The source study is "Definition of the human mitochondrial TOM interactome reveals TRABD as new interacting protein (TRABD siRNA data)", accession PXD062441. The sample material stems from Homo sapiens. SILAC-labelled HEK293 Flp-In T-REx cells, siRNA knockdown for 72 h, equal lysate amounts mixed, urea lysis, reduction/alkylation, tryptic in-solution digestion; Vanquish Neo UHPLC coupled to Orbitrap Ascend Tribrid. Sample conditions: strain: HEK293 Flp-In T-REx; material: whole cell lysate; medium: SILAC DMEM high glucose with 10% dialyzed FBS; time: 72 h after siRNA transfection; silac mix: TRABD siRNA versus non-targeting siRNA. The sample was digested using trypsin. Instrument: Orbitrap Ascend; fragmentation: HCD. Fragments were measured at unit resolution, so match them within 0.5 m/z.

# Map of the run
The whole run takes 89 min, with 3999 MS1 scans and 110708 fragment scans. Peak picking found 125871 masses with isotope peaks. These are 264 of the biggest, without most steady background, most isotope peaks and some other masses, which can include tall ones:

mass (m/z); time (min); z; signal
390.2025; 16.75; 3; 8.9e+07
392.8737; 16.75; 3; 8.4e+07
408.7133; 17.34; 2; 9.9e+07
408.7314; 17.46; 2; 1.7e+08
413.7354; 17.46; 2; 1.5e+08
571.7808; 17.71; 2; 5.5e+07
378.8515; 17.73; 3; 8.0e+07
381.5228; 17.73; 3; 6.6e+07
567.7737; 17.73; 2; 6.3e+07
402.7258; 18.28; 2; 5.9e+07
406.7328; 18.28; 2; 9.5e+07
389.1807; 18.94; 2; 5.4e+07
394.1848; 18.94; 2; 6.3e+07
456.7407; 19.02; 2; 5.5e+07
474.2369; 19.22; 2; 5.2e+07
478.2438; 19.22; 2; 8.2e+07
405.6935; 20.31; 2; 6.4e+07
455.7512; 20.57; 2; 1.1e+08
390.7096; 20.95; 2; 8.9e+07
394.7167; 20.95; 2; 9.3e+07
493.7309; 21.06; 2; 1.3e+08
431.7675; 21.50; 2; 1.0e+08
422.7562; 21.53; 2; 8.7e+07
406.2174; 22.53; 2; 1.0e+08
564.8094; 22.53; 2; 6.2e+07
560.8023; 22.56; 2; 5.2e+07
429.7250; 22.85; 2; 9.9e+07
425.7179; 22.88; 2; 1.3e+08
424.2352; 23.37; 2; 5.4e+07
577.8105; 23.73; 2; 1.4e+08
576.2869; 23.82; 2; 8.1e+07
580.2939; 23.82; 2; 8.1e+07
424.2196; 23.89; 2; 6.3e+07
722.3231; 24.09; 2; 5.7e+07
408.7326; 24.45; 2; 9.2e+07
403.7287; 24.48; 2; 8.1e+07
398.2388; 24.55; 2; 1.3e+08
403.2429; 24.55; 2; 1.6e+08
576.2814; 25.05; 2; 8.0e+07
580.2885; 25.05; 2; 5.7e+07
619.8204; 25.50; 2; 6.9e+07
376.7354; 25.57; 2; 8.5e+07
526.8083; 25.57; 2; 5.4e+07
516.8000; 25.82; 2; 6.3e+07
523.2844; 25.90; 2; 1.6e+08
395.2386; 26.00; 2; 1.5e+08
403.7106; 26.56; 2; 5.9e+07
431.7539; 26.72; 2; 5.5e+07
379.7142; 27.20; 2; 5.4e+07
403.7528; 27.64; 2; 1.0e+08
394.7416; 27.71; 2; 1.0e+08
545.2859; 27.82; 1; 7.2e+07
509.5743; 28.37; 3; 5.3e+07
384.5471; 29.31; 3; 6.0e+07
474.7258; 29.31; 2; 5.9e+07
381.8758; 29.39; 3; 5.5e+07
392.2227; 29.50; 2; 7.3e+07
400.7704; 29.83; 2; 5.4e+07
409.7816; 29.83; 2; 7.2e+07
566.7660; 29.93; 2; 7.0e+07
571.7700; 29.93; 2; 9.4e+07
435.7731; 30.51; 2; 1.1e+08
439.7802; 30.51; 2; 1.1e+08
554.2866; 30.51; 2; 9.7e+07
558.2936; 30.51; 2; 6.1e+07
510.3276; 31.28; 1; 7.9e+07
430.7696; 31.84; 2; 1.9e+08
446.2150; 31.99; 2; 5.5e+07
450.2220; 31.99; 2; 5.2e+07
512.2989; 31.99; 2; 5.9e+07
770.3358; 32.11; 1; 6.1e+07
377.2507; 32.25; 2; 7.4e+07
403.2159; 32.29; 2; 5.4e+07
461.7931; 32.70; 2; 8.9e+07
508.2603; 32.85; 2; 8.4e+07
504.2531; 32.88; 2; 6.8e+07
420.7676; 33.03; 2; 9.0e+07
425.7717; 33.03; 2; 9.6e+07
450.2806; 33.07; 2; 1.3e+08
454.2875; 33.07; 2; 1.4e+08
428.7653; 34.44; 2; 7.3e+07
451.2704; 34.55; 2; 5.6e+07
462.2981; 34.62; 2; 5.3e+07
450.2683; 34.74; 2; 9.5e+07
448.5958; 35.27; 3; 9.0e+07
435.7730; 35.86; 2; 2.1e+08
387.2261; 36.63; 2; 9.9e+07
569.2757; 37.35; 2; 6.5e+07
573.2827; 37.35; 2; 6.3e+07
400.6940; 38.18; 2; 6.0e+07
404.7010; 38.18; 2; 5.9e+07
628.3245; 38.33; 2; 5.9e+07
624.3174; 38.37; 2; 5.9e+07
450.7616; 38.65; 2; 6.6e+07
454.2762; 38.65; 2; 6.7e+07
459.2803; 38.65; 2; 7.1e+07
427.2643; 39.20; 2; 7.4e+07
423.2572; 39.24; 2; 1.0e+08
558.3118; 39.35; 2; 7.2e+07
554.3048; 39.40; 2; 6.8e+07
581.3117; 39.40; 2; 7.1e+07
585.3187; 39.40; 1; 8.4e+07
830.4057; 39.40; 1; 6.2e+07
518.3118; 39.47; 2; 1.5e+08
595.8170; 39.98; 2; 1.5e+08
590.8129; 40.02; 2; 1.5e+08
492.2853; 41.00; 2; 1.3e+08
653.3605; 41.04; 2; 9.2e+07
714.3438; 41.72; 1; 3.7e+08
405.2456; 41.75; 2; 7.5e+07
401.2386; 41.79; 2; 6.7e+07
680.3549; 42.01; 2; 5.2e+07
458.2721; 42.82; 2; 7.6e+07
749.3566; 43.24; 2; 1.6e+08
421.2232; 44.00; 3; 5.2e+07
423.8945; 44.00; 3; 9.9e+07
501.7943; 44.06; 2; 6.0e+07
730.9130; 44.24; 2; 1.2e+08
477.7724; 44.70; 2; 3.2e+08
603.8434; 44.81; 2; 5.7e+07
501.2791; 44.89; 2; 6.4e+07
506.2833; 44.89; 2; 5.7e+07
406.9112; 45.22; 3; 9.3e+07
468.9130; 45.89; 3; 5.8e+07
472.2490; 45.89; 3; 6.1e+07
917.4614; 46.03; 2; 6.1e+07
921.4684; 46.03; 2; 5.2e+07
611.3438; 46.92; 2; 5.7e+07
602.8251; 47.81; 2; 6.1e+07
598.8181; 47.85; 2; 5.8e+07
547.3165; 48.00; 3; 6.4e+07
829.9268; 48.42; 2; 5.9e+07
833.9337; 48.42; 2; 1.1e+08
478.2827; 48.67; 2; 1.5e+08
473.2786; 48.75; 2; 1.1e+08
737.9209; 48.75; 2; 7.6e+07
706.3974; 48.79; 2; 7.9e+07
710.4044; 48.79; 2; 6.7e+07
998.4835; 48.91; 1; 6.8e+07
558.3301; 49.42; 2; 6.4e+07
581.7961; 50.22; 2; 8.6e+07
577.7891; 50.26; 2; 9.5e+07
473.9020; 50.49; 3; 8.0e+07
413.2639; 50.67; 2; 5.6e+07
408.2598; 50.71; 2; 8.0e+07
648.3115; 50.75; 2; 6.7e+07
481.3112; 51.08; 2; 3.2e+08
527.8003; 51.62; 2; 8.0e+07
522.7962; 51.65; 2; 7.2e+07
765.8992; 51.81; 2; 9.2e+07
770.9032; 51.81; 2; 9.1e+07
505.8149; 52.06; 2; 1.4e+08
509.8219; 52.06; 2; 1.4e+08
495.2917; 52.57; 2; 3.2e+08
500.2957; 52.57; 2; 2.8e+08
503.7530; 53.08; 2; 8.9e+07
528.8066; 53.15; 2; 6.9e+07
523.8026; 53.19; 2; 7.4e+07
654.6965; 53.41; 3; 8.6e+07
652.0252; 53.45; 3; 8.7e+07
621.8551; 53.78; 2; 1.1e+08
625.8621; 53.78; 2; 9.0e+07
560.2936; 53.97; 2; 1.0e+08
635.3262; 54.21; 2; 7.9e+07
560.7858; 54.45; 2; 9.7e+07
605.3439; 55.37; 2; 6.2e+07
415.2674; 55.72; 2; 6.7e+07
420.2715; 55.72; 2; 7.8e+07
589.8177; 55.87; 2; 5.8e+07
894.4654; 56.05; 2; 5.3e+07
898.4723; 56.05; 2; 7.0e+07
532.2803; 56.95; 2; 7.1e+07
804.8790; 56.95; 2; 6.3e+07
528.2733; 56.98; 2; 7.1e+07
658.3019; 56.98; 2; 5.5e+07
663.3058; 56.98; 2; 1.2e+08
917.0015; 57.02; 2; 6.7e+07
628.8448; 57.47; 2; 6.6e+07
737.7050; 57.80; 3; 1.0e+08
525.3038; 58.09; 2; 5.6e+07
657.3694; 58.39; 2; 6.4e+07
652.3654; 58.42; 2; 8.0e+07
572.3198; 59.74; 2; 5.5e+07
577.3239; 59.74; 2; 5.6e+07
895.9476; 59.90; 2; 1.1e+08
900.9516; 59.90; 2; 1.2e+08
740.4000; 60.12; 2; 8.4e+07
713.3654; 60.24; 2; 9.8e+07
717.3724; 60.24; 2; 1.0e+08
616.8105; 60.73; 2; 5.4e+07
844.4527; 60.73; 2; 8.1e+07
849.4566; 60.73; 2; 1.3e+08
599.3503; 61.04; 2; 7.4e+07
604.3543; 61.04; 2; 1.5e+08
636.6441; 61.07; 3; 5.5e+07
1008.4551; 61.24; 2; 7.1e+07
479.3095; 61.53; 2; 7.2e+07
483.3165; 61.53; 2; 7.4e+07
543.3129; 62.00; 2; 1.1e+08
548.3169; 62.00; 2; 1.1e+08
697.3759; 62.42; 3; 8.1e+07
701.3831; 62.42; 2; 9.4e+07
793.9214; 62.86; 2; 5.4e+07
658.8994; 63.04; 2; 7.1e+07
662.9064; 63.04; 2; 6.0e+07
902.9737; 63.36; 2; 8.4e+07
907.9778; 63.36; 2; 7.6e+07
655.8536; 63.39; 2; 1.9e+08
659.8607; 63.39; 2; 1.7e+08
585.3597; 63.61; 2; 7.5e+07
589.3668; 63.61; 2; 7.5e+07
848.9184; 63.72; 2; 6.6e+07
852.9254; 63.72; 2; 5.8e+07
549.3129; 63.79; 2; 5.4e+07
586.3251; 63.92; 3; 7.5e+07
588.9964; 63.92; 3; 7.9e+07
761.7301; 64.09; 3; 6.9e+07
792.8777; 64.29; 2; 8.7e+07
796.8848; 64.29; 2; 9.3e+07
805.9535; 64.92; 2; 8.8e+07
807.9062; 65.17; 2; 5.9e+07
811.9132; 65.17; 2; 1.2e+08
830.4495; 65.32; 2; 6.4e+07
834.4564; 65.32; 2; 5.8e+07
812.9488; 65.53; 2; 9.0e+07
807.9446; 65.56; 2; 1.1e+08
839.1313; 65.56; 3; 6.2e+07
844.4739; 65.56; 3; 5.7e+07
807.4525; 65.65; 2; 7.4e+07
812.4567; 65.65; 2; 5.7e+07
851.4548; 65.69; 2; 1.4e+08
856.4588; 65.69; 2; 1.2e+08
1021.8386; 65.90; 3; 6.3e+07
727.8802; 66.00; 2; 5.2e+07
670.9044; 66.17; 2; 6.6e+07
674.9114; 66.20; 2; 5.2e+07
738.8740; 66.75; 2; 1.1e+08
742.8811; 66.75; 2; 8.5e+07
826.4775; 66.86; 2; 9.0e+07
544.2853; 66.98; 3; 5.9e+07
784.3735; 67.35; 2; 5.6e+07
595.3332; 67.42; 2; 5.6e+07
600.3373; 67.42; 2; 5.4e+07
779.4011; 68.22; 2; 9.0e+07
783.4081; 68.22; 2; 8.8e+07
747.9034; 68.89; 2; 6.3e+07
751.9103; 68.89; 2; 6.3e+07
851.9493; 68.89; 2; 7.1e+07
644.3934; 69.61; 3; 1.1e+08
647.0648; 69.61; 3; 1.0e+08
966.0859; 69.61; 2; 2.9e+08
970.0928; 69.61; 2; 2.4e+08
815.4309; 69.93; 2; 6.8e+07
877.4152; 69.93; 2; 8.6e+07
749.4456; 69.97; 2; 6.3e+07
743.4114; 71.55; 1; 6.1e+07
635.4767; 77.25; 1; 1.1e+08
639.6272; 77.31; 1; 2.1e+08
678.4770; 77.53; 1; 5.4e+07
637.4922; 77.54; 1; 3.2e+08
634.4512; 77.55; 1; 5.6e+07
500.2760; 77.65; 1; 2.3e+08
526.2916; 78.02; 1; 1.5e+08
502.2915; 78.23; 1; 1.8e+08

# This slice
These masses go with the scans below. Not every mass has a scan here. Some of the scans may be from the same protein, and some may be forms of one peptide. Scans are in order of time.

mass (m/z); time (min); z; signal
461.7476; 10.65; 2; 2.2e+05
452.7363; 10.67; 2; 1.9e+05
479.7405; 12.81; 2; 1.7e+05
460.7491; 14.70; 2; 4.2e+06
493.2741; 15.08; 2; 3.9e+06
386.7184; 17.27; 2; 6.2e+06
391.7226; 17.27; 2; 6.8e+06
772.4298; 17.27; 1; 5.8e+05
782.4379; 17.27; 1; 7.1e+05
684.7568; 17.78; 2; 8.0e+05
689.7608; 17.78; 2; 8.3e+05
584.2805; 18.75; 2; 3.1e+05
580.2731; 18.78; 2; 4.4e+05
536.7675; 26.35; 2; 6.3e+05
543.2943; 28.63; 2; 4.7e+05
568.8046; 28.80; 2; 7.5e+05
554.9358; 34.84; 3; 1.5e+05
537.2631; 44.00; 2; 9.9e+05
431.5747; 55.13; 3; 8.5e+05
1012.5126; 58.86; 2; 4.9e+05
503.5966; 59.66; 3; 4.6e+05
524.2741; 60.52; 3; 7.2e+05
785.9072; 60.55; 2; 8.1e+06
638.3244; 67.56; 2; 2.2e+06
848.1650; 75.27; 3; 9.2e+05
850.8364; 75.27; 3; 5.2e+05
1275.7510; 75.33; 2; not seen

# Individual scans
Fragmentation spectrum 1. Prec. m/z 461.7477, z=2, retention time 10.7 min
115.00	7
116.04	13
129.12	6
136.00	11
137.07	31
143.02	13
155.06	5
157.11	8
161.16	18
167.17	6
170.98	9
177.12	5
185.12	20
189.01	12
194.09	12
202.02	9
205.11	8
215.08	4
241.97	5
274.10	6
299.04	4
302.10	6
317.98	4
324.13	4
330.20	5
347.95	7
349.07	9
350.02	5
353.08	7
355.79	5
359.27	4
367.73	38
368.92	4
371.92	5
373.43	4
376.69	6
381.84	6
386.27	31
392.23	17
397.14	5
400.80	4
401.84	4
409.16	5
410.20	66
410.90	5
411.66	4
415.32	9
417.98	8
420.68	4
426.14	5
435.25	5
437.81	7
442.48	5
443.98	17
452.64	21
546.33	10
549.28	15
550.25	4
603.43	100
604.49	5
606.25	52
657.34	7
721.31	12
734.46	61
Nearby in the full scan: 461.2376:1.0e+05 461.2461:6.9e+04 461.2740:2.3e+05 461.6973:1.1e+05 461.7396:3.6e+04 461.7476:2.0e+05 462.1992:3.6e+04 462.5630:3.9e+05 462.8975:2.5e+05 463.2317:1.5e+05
Proposed peptides:
- STMGK[Label:13C(6)15N(2)]PQR[Label:13C(6)15N(4)] | 99%
Assigned peaks:
603.43 y5
410.20 y3
734.46 y6
367.73 y6^2
452.64 precursor-H2O^2
185.12 y1
161.16 a2
392.23 y3-H2O
721.31 b7-NH3
189.01 b2
546.33 y4
170.98 b2-H2O
302.10 b3-H2O
167.17 y1-H2O
604.49 y5 M+1

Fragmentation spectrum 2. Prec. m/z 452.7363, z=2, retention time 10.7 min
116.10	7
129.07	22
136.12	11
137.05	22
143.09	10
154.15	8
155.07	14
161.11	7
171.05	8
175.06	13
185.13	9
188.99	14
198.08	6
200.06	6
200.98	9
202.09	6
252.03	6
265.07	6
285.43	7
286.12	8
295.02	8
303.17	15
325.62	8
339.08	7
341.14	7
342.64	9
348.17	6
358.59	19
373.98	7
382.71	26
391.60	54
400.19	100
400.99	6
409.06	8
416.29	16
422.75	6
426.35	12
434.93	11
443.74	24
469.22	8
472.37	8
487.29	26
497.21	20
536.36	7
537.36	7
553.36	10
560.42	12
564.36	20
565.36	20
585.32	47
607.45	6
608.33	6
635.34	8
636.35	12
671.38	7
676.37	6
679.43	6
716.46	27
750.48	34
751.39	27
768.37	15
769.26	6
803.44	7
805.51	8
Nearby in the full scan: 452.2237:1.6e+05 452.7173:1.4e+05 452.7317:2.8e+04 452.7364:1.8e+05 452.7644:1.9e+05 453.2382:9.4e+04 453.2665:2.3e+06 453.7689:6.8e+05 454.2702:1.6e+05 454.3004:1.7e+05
Relative to scan 1, the neutral mass is about 18.02 Da lighter. Recurring here: scan 1's b2. Moved by the same mass, divided by the ion's charge: scan 1's y5 to 585.32, y6 to 716.46, y6^2 to 358.59.
Proposed peptides:
- STMGKPQR | 99%
Assigned peaks:
400.19 y3
585.32 y5
716.46 y6
487.29 b5-H2O
443.74 precursor-H2O^2
358.59 y6^2
303.17 y2
188.99 b2
175.06 y1
171.05 b2-H2O
286.12 y2-NH3
161.11 a2

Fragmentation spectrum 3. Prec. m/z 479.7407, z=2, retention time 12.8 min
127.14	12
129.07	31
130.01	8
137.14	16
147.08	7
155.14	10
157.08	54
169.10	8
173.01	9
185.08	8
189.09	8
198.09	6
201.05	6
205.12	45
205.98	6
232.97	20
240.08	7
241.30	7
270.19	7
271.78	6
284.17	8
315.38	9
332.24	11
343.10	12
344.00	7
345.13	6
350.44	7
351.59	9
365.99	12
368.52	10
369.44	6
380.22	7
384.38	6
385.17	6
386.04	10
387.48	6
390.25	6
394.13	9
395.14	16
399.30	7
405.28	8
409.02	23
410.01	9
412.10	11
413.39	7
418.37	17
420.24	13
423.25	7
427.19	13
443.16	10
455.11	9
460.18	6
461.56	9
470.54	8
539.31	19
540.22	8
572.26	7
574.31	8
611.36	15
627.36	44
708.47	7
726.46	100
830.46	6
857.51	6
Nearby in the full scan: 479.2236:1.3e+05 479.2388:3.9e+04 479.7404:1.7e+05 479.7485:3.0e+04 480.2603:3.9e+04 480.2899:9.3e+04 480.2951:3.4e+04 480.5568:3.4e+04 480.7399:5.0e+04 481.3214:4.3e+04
Proposed peptides:
- TMVSQQEK[Label:13C(6)15N(2)] | 99%
Assigned peaks:
726.46 y6
205.12 a2
627.36 y5
232.97 b2
137.14 y1-H2O
395.14 y3-NH3
412.10 y3
332.24 b3
155.14 y1
284.17 y2
708.47 y6-H2O
857.51 y7

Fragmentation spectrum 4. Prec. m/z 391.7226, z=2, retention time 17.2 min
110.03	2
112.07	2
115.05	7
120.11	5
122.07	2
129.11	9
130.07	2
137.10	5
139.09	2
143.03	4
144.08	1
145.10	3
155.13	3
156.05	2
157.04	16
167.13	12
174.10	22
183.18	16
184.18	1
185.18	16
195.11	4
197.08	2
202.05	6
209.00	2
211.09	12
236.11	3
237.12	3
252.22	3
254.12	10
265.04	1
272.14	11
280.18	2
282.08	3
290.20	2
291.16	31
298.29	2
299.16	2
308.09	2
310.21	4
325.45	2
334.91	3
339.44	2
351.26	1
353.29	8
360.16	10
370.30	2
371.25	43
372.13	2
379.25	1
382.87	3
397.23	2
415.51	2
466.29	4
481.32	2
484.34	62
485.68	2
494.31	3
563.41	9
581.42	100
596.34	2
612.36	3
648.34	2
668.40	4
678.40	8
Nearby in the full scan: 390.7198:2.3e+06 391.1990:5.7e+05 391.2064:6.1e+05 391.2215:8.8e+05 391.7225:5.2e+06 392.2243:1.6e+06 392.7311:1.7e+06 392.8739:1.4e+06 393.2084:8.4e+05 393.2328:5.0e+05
Proposed peptides:
- NSPLVSR[Label:13C(6)15N(4)] | 99%
Assigned peaks:
581.42 y5
484.34 y4
371.25 y3
291.16 y5^2
174.10 a2
185.18 y1
167.13 y1-H2O
272.14 y2
254.12 y2-H2O
563.41 y5-H2O
353.29 y3-H2O
202.05 b2
466.29 y4-H2O
668.40 y6
282.08 b3-NH3
494.31 b5-NH3
382.87 precursor-H2O^2
372.13 y3 M+1

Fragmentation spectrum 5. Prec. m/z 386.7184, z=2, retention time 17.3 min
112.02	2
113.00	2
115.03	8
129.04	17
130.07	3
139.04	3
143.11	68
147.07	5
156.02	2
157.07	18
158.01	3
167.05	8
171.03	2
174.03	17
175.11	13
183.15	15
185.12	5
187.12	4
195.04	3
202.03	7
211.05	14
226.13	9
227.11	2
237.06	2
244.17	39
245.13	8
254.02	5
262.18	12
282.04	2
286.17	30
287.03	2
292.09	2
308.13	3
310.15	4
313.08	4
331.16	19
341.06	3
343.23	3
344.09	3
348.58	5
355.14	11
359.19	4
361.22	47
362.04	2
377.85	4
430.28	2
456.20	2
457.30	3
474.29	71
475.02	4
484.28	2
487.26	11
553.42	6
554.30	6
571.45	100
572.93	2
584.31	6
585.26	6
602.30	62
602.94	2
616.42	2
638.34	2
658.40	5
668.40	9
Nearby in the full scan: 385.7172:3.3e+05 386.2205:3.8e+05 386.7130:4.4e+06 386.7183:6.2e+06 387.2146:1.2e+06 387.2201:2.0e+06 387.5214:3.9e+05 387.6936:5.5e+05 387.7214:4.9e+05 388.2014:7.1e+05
Against scan 4, the neutral mass is about 10.01 Da lighter. The peaks in common include scan 4's b2. Shifted by that mass: that scan's y1 to 175.11, y2 to 262.18, y3 to 361.22, y4 to 474.29, y5 to 571.45.
Proposed peptides:
- NSPLVSR | 99%
Assigned peaks:
571.45 y5
474.29 y4
361.22 y3
244.17 y2-H2O
286.17 y5^2
157.07 y1-H2O
174.03 a2
175.11 y1
262.18 y2
202.03 b2
554.30 y5-NH3
553.42 y5-H2O
185.12 b2-NH3
658.40 y6
457.30 y4-NH3
343.23 y3-H2O
282.04 b3-NH3
456.20 y4-H2O
362.04 y3 M+1

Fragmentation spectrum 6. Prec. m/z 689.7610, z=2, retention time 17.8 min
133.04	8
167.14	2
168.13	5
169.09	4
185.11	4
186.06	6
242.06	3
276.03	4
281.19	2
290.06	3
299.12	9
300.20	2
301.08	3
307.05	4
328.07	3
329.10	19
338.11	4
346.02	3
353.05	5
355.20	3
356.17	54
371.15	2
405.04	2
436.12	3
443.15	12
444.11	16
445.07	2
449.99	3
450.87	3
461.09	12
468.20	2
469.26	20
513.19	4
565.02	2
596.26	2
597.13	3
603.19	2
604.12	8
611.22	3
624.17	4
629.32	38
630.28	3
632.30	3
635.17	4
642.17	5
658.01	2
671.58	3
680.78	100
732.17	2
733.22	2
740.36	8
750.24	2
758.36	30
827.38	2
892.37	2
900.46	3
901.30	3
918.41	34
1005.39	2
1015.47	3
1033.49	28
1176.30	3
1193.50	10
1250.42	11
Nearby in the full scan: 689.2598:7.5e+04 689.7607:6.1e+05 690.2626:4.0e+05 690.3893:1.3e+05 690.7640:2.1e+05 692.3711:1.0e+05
Proposed peptides:
- QGC[Carbamidomethyl]DC[Carbamidomethyl]EC[Carbamidomethyl]LGGGR[Label:13C(6)15N(4)] | 99%
Assigned peaks:
680.78 precursor-H2O^2
356.17 y4
629.32 y6
918.41 y8
758.36 y7
1033.49 y9
469.26 y5
329.10 b3-NH3
444.11 b4-NH3
461.09 b4
443.15 b4-H2O
1250.42 y11
1193.50 y10
299.12 y3
604.12 b5-NH3
740.36 y7-H2O
186.06 b2
185.11 y1
338.11 y4-H2O
242.06 y2
346.02 b3
328.07 b3-H2O
1015.47 y9-H2O
630.28 y6 M+1
901.30 y8-NH3
732.17 b6-H2O
167.14 y1-H2O
892.37 b7-H2O
750.24 b6
445.07 b4-NH3 M+1
1005.39 b8-H2O
281.19 y3-H2O
603.19 b5-H2O

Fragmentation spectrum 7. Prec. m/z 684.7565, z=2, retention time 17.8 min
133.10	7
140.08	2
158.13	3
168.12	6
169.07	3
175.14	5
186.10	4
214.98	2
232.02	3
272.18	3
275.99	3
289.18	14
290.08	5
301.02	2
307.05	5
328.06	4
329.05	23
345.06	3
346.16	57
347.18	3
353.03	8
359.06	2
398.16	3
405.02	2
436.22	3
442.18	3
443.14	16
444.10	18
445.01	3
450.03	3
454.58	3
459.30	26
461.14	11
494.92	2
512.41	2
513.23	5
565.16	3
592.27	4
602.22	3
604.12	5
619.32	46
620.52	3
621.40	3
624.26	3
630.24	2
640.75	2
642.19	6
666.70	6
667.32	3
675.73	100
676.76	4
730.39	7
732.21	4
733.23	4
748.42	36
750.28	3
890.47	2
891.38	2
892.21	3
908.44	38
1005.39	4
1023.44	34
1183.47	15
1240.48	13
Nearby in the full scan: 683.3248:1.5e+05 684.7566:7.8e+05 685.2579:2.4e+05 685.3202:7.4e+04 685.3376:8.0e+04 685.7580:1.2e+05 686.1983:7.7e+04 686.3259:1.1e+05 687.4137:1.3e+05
Against scan 6, this peptide measures about 10.01 Da lighter. Shared peaks include scan 6's b2, b4 and b6. Moved by the same mass: that scan's y1 to 175.14, y3 to 289.18, y5 to 459.30, y6 to 619.32, y7 to 748.42.
Proposed peptides:
- QGC[Carbamidomethyl]DC[Carbamidomethyl]EC[Carbamidomethyl]LGGGR | 99%
Assigned peaks:
675.73 precursor-H2O^2
346.16 b3 or y4
619.32 y6
908.44 y8
748.42 y7
1023.44 y9
459.30 y5
329.05 b3-NH3
444.10 b4-NH3
443.14 b4-H2O
1183.47 y10
289.18 y3
1240.48 y11
461.14 b4
730.39 y7-H2O
168.12 b2-H2O
175.14 y1
604.12 b5-NH3
186.10 b2
592.27 y10^2
733.23 b6-NH3
732.21 b6-H2O
750.28 b6
602.22 y6-NH3
272.18 y3-NH3
445.01 b4-NH3 M+1
620.52 y6 M+1
892.21 b7-H2O
442.18 y5-NH3
891.38 y8-NH3
890.47 y8-H2O

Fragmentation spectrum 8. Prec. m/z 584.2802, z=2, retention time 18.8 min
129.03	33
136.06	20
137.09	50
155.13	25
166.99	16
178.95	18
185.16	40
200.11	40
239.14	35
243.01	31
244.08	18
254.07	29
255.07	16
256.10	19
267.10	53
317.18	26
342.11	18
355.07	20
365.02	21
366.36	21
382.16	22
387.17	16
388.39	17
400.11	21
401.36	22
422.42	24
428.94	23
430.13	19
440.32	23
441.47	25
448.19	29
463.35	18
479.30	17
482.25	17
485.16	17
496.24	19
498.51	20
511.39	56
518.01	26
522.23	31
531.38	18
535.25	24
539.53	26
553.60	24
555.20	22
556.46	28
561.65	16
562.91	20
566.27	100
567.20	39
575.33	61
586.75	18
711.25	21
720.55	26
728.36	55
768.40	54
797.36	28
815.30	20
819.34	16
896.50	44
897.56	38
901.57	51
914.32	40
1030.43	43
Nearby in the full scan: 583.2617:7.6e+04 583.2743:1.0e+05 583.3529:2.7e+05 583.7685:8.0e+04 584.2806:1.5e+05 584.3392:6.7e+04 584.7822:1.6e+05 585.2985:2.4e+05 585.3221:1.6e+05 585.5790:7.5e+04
Proposed peptides:
- HESQMDSVVK[Label:13C(6)15N(2)] | 99%
Assigned peaks:
575.33 precursor-H2O^2
728.36 b6
267.10 b2
901.57 y8
137.09 y1-H2O
1030.43 y9
914.32 b8
239.14 a2
254.07 y2
797.36 y7-NH3 or b7-H2O
155.13 y1
440.32 y4
555.20 y5
711.25 b6-NH3
815.30 b7
482.25 b4

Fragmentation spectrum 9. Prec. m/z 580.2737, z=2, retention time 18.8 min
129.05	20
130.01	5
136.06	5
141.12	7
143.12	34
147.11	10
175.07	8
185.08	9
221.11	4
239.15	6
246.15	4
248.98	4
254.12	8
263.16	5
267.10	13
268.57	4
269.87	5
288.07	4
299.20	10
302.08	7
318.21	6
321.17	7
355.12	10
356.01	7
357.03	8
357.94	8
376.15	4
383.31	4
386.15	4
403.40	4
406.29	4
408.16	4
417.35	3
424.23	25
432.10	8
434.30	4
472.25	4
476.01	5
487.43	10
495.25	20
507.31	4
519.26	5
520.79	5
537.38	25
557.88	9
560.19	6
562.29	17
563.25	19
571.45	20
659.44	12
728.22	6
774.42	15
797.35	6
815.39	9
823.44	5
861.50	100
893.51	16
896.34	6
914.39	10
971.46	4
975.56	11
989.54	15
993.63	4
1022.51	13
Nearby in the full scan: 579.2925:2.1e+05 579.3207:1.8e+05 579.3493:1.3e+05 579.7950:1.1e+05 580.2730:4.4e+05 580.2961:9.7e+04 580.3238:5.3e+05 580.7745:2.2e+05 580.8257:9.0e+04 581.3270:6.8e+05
Against scan 8, the neutral mass is about 8.01 Da lighter. Shared peaks include that scan's b2, b6, b7 and b8. Shifted by that mass: that scan's y1 to 147.11, y2 to 246.15, y8 to 893.51, y9 to 1022.51.
Proposed peptides:
- HESQMDSVVK | 99%
Assigned peaks:
129.05 y1-H2O
571.45 precursor-H2O^2
893.51 y8
1022.51 y9
267.10 b2
914.39 b8
147.11 y1
815.39 b7
896.34 b8-H2O
728.22 b6
239.15 a2
797.35 b7-H2O
246.15 y2

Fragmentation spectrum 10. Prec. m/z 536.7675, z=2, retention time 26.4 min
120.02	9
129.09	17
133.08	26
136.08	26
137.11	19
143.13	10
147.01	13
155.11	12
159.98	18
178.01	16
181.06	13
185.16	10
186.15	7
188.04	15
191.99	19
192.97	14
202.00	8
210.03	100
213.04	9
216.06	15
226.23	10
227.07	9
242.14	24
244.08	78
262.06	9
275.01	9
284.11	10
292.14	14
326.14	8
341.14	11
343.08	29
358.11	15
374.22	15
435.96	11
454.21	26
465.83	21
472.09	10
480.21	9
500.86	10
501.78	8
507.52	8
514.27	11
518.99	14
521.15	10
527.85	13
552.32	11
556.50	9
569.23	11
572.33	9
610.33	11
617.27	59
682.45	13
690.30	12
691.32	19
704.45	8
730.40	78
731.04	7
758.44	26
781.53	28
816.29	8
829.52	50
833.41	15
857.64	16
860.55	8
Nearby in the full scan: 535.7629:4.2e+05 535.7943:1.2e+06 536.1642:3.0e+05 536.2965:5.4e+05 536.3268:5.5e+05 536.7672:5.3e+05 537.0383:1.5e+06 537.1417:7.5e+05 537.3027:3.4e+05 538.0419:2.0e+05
Proposed peptides:
- DQVIYPDGR[Label:13C(6)15N(4)] | 99%
Assigned peaks:
244.08 b2
730.40 y6
617.27 y5
829.52 y7
343.08 b3
454.21 y4
136.08 Y immonium
242.14 y2
216.06 a2
527.85 precursor-H2O^2
185.16 y1
326.14 b3-NH3
860.55 a8

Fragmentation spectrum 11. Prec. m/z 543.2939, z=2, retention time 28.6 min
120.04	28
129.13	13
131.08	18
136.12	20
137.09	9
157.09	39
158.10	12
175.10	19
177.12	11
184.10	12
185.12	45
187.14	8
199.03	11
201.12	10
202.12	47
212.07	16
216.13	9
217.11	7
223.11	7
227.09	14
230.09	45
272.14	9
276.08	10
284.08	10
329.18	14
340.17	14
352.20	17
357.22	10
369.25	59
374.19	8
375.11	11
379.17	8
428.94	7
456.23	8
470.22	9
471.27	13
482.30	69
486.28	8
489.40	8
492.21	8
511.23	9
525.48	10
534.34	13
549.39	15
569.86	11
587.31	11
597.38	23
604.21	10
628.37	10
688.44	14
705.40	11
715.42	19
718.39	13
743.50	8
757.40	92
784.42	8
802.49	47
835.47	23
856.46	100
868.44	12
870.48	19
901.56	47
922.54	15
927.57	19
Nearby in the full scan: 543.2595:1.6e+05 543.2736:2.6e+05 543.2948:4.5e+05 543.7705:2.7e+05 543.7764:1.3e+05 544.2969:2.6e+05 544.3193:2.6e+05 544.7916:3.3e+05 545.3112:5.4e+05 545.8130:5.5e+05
Proposed peptides:
- AIVSSGTLGDR[Label:13C(6)15N(4)] | 99%
Assigned peaks:
802.49 y8
901.56 y9
185.12 y1 or b2
157.09 a2
715.42 y7
340.17 y3-NH3
534.34 precursor-H2O^2
628.37 y6
357.22 y3
470.22 y4
784.42 y8-H2O

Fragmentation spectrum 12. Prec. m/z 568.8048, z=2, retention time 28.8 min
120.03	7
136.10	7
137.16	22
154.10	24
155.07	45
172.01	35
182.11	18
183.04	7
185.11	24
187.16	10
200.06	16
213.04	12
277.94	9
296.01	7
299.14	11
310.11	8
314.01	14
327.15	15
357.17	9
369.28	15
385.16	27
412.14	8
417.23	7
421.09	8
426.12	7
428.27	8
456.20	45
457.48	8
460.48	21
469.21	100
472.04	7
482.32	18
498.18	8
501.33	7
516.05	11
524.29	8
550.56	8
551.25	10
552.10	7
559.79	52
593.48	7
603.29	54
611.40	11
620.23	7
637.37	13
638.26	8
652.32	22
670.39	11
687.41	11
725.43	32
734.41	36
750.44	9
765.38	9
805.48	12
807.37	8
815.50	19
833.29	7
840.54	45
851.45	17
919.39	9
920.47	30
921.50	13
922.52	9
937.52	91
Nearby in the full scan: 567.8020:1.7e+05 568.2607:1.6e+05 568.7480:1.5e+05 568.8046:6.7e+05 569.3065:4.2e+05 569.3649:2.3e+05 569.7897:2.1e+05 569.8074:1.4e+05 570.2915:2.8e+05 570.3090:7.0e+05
Proposed peptides:
- QAPDNEITIK[Label:13C(6)15N(2)] | 99%
Assigned peaks:
469.21 y8^2
937.52 y8
559.79 precursor-H2O^2
155.07 y1
840.54 y7
172.01 a2
725.43 y6
920.47 y8-NH3
137.16 y1-H2O
482.32 y4
182.11 b2-H2O
851.45 b8-H2O
200.06 b2
369.28 y3
921.50 y8-NH3 M+1
611.40 y5
750.44 b7-H2O
498.18 a5
412.14 b4
593.48 y5-H2O

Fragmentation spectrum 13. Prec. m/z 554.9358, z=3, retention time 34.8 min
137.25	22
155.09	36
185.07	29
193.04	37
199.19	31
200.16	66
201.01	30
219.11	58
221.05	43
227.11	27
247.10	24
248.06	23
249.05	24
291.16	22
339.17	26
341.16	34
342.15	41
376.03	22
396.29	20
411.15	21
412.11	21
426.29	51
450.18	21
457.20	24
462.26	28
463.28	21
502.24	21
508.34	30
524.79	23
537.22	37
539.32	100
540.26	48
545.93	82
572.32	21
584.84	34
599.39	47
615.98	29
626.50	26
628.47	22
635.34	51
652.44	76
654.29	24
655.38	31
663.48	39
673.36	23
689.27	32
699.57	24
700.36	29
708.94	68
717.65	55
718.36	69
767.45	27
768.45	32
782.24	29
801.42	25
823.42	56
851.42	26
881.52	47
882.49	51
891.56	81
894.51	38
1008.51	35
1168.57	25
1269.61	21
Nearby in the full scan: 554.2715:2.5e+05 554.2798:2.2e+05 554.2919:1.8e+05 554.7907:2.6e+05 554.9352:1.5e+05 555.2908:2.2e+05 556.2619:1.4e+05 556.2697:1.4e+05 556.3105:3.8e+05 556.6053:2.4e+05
Proposed peptides:
- VFFTC[Carbamidomethyl]NAC[Carbamidomethyl]GESVK[Label:13C(6)15N(2)]K[Label:13C(6)15N(2)] | 99%
Assigned peaks:
708.94 y12^2
219.11 a2
823.42 y7
635.34 y11^2
663.48 y6
894.51 y8
155.09 y1
1008.51 y9
584.84 y10^2
655.38 b5
782.24 y13^2
626.50 y11-H2O^2
1168.57 y10
247.10 b2
628.47 b11-H2O^2
291.16 y2
1269.61 y11

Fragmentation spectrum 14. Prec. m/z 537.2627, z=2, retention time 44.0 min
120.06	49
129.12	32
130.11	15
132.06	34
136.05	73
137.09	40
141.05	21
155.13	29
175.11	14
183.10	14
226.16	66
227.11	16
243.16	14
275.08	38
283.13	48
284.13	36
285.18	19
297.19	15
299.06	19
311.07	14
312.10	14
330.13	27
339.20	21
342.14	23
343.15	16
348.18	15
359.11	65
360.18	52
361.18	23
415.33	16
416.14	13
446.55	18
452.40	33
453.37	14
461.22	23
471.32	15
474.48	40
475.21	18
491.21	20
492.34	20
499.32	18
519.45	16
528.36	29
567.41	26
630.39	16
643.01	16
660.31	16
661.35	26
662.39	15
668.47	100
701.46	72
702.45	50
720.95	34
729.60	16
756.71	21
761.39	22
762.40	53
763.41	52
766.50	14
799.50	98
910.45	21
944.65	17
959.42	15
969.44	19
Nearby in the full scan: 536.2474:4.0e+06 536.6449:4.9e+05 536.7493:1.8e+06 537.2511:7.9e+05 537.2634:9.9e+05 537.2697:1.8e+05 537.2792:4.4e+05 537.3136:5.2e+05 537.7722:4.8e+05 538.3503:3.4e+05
Proposed peptides:
- NC[Carbamidomethyl]MTDLLAK[Label:13C(6)15N(2)] | 99%
Assigned peaks:
668.47 y6
799.50 y7
226.16 y2
275.08 b2
452.40 y4
155.13 y1
528.36 precursor-H2O^2
567.41 y5
339.20 y3
959.42 y8

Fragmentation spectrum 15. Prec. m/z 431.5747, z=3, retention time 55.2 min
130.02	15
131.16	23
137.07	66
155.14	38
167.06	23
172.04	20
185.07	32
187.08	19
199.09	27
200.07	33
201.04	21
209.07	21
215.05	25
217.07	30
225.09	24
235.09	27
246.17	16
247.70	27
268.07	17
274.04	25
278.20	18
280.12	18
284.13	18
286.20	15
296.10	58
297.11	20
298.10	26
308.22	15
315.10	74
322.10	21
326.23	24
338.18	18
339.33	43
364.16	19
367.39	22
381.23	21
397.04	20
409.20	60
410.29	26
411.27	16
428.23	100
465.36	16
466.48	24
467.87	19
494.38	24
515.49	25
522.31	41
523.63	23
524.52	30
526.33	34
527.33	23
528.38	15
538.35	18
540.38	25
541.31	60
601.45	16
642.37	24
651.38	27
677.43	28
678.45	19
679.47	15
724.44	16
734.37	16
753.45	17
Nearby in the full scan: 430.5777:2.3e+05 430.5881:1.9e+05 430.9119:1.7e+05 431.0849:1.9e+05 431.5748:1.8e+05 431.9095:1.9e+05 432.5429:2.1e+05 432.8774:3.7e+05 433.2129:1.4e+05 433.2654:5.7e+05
Proposed peptides:
- ASHLLETLLC[Carbamidomethyl]K[Label:13C(6)15N(2)] | 99%
Assigned peaks:
428.23 y3
315.10 y2
137.07 y1-H2O
541.31 y4
409.20 b4
296.10 b3
522.31 b5
155.14 y1
651.38 b6
298.10 y2-NH3
642.37 y5
326.23 b6^2
381.23 a4
734.37 b7-H2O

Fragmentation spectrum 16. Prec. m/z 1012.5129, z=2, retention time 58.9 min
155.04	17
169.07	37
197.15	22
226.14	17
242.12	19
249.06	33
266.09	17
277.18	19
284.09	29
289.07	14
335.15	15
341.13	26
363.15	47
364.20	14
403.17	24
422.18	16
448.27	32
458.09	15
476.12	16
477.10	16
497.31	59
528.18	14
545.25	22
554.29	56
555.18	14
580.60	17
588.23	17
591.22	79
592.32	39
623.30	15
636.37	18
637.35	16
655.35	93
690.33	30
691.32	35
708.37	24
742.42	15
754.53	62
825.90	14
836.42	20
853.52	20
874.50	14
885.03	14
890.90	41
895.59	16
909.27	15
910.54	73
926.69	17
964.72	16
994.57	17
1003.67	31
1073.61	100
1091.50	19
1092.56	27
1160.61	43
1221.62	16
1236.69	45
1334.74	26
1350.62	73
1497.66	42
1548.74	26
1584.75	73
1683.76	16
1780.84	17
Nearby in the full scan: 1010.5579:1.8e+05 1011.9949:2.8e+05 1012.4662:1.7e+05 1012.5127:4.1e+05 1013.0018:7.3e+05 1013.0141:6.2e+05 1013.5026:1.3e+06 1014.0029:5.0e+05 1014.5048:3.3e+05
Proposed peptides:
- ATAPVSFNYYGVVTGPSASK[Label:13C(6)15N(2)] | 99%
Assigned peaks:
1073.61 y11
655.35 y7
910.54 y10
1584.75 y15
1350.62 y13
754.53 y8
497.31 y5
554.29 y6
1236.69 y12
1497.66 y14
890.90 y17^2
1003.67 precursor-H2O^2
341.13 b4
853.52 y9
836.42 y9-NH3
242.12 y2
1780.84 y17
155.04 b2-H2O or y1
226.14 b3-H2O
926.69 y18^2
422.18 b5-H2O
1683.76 y16 or a17
555.18 y6 M+1

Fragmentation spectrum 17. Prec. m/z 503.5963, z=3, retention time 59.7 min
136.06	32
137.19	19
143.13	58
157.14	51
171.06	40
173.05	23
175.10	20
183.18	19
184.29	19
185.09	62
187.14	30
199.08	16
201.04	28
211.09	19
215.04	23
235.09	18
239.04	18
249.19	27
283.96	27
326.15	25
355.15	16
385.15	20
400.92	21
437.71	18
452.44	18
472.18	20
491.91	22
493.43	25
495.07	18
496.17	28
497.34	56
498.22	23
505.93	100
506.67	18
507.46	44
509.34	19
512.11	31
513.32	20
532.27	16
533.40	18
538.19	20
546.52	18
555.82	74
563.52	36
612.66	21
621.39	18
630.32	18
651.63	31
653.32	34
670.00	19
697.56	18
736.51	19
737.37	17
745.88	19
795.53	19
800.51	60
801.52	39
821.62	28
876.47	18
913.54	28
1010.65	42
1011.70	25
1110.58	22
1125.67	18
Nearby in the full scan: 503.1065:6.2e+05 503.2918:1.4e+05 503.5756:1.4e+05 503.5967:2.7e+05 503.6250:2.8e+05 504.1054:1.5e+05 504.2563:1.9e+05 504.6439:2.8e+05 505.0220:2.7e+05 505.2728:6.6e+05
Proposed peptides:
- AVDIPHMDIEALK[Carbamidomethyl] | 55%
- AVDIPHMDIE[Carbamidomethyl]ALK | 5%
- anything else | 40%
The doubt is over which residue is modified.
Assigned peaks, taking the likeliest candidate:
555.82 y9^2
143.13 a2
507.46 y8^2
171.06 b2
653.32 b12^2
187.14 y1-NH3
496.17 b5
1110.58 y9
612.66 y10^2
670.00 y11^2
630.32 y5
876.47 y7

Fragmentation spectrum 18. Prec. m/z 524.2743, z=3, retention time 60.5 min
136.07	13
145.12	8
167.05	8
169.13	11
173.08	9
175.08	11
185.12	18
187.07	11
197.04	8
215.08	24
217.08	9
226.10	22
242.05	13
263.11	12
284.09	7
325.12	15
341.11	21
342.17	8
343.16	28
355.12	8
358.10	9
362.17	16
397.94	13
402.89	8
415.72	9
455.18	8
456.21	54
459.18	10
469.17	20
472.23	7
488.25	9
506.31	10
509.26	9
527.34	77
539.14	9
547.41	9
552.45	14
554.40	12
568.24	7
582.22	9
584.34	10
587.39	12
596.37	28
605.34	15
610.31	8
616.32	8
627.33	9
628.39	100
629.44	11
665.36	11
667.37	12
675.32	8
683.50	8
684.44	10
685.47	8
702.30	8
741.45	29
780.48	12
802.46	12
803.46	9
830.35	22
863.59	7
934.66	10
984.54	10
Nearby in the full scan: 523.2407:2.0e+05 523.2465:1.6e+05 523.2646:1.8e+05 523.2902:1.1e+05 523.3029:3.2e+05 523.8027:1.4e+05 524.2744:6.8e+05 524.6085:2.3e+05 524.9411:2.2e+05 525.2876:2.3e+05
Proposed peptides:
- VDFPQDQLTALTGR[Label:13C(6)15N(4)] | 99%
Assigned peaks:
628.39 y6
527.34 y5
456.21 y4
741.45 y7
343.16 y3
215.08 b2
830.35 b7
185.12 y1
362.17 b3
605.34 y11^2
242.05 y2
587.39 b5
187.07 a2
665.36 b12^2
629.44 y6 M+1
459.18 b4
984.54 y9
415.72 b7^2
509.26 y5-H2O
197.04 b2-H2O
702.30 b6
610.31 y6-H2O
472.23 b8^2

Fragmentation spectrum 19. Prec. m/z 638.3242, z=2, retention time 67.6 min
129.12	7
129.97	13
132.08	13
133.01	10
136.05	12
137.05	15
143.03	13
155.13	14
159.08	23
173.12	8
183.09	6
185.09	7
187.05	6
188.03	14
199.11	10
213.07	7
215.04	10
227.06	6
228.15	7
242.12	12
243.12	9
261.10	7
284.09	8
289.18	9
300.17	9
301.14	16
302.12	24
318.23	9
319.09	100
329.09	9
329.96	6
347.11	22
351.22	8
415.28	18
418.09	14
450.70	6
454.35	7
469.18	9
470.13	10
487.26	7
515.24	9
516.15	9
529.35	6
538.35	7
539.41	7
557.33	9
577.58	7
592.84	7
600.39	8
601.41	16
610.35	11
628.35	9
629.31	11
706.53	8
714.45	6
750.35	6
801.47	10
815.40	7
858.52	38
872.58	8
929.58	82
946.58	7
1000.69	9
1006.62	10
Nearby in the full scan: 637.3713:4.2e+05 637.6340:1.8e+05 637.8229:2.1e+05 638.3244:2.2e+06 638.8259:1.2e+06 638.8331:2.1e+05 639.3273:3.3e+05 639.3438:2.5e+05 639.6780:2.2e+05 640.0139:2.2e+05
Proposed peptides:
- C[Carbamidomethyl]WAGSLWLFK[Label:13C(6)15N(2)] | 99%
Assigned peaks:
319.09 a2
929.58 y8
858.52 y7
302.12 y2
159.08 W immonium
347.11 b2
415.28 y3
601.41 y4
137.05 y1-H2O
155.13 y1
418.09 b3
629.31 precursor-H2O^2
801.47 y6
329.09 b2-H2O
284.09 y2-H2O
714.45 y5

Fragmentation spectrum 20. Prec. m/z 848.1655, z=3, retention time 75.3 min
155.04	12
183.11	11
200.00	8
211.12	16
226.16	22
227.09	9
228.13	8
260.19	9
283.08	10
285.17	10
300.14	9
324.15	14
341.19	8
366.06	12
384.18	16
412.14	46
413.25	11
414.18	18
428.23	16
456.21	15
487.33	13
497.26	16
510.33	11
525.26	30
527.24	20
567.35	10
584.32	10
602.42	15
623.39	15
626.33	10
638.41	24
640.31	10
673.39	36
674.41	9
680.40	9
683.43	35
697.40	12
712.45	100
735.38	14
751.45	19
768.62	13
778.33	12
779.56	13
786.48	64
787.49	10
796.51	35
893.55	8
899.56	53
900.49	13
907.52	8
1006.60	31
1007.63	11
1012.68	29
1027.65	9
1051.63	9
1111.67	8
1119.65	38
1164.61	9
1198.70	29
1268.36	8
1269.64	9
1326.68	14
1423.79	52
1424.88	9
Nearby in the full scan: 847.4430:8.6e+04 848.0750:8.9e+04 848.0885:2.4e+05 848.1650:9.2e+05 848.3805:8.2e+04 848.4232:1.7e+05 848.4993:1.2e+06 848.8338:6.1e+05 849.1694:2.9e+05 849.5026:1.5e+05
Proposed peptides:
- GIEGVQVIPLIPGAGEIIIADNIIK | 99%
Assigned peaks:
712.45 y14^2
786.48 y7
899.56 y8
1423.79 y14
1119.65 b11
673.39 y6
683.43 b7
796.51 b8
1006.60 b10
1012.68 y9
428.23 a5
456.21 b5
602.42 y5
1326.68 y13
487.33 y4
900.49 y8 M+1
1007.63 b10 M+1
626.33 y12-H2O^2
567.35 b6-NH3
584.32 b6
787.49 y7 M+1
1269.64 y12
260.19 y2
674.41 y6 M+1
300.14 b3
1424.88 y14 M+1
893.55 b9

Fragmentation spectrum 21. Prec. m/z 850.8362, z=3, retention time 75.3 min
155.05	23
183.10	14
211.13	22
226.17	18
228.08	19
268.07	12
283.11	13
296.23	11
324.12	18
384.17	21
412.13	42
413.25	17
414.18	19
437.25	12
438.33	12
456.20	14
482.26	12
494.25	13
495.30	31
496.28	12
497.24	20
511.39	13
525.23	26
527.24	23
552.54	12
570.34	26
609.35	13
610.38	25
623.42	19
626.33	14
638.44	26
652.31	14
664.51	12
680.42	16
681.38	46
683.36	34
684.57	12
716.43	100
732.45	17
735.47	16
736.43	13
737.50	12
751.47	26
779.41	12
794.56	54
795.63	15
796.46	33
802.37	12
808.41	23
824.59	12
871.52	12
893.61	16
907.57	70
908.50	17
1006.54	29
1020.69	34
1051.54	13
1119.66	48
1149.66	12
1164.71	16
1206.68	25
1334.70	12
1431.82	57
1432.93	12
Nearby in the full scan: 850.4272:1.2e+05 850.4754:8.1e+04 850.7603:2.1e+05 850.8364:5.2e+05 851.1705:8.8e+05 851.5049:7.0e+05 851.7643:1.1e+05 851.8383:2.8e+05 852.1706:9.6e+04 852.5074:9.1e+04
Relative to scan 20, the neutral mass is about 8.01 Da heavier. The peaks in common include scan 20's b5, b7, b8, b9, b10 and b11. Shifted by that mass: scan 20's y2 to 268.07, y4 to 495.30, y5 to 610.38, y6 to 681.38, y7 to 794.56.
Proposed peptides:
- GIEGVQVIPLIPGAGEIIIADNIIK[Label:13C(6)15N(2)] | 99%
Assigned peaks:
716.43 y14^2
907.57 y8
1431.82 y14
794.56 y7
1119.66 b11
681.38 y6
1020.69 y9
683.36 b7
796.46 b8
495.30 y4
1006.54 b10
1206.68 y11
610.38 y5
155.05 y1
908.50 y8 M+1
893.61 b9
795.63 y7 M+1
456.20 b5
609.35 b12^2
1432.93 y14 M+1
1149.66 y10
1334.70 y13
268.07 y2
496.28 y4 M+1
779.41 b8-NH3

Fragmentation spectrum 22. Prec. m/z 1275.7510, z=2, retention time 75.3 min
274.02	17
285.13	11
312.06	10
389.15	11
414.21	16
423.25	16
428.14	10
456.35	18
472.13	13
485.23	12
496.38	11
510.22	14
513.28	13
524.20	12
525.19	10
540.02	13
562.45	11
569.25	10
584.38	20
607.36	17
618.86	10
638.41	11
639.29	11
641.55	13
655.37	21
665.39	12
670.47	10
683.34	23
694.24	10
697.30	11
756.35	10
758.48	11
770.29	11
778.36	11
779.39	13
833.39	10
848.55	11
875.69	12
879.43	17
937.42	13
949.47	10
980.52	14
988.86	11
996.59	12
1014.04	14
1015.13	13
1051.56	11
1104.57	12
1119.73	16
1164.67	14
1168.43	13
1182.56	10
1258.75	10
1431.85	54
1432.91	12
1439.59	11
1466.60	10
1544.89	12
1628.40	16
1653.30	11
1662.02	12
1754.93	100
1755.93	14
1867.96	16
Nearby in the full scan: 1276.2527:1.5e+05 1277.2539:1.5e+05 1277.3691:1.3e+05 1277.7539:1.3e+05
Same neutral mass as scan 21, in a different charge state and at about the same time. The peaks in common include scan 21's b5, b7, b11 and y14.
Proposed peptides:
- GIEGVQVIPLIPGAGEIIIADNIIK[Label:13C(6)15N(2)] | 90%
Assigned peaks:
1754.93 y17
1431.85 y14
683.34 b7
655.37 a7
584.38 b6
456.35 b5
1867.96 y18
1119.73 b11
1755.93 y17 M+1
779.39 b8-NH3
665.39 b7-H2O
1432.91 y14 M+1
1544.89 y15
875.69 b9-H2O
778.36 b8-H2O
428.14 a5

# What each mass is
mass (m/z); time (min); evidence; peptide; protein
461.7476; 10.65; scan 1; STMGK[Label:13C(6)15N(2)]PQR[Label:13C(6)15N(4)]; RPL10A
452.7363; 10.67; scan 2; STMGKPQR; RPL10A
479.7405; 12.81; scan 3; TMVSQQEK[Label:13C(6)15N(2)]; ABCD3
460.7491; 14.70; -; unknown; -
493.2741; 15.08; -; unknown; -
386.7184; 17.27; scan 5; NSPLVSR; MDH2
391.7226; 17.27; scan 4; NSPLVSR[Label:13C(6)15N(4)]; MDH2
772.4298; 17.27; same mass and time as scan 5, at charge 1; NSPLVSR; MDH2
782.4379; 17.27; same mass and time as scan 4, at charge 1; NSPLVSR[Label:13C(6)15N(4)]; MDH2
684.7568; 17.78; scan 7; QGC[Carbamidomethyl]DC[Carbamidomethyl]EC[Carbamidomethyl]LGGGR; PHPT1
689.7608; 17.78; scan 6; QGC[Carbamidomethyl]DC[Carbamidomethyl]EC[Carbamidomethyl]LGGGR[Label:13C(6)15N(4)]; PHPT1
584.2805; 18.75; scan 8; HESQMDSVVK[Label:13C(6)15N(2)]; REEP5
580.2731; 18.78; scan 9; HESQMDSVVK; REEP5
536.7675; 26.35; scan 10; DQVIYPDGR[Label:13C(6)15N(4)]; ABCD3
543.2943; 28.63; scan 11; AIVSSGTLGDR[Label:13C(6)15N(4)]; CEBPZ
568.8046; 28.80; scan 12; QAPDNEITIK[Label:13C(6)15N(2)]; LYAR
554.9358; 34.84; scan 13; VFFTC[Carbamidomethyl]NAC[Carbamidomethyl]GESVK[Label:13C(6)15N(2)]K[Label:13C(6)15N(2)]; LYAR
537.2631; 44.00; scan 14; NC[Carbamidomethyl]MTDLLAK[Label:13C(6)15N(2)]; REEP5
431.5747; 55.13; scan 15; ASHLLETLLC[Carbamidomethyl]K[Label:13C(6)15N(2)]; CEBPZ
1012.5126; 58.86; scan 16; ATAPVSFNYYGVVTGPSASK[Label:13C(6)15N(2)]; BROX
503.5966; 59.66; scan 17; AVDIPHMDIEALK[Carbamidomethyl] (uncertain); RPL10A, if the peptide is right
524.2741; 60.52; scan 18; VDFPQDQLTALTGR[Label:13C(6)15N(4)]; MDH2
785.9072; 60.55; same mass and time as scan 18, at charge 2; VDFPQDQLTALTGR[Label:13C(6)15N(4)]; MDH2
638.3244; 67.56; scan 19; C[Carbamidomethyl]WAGSLWLFK[Label:13C(6)15N(2)]; WDR77
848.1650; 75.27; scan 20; GIEGVQVIPLIPGAGEIIIADNIIK; ABCD3
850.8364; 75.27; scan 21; GIEGVQVIPLIPGAGEIIIADNIIK[Label:13C(6)15N(2)]; ABCD3
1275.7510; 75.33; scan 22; GIEGVQVIPLIPGAGEIIIADNIIK[Label:13C(6)15N(2)]; ABCD3

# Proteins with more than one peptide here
- Scans 3, 10, 20, 21 and 22: 3 peptides of ATP-binding cassette sub-family D member 3 (ABCD3, P28288). These scans cover residues 409-441 and 521-529 of its 659 residues.
- Scans 4, 5 and 18: 2 peptides of Malate dehydrogenase, mitochondrial (MDH2, P40926). These scans cover residues 46-52 and 216-229 of its 338 residues.
- Scans 8, 9 and 14: 2 peptides of Receptor expression-enhancing protein 5 (REEP5, Q00765). These scans cover residues 17-25 and 148-157 of its 189 residues.
- Scans 11 and 15: 2 peptides of CCAAT/enhancer-binding protein zeta (CEBPZ, Q03701). These scans cover residues 237-247 and 402-412 of its 1054 residues.
- Scans 12 and 13: 2 peptides of Cell growth-regulating nucleolar protein (LYAR, Q9NX58). These scans cover residues 2-15 and 321-330 of its 379 residues.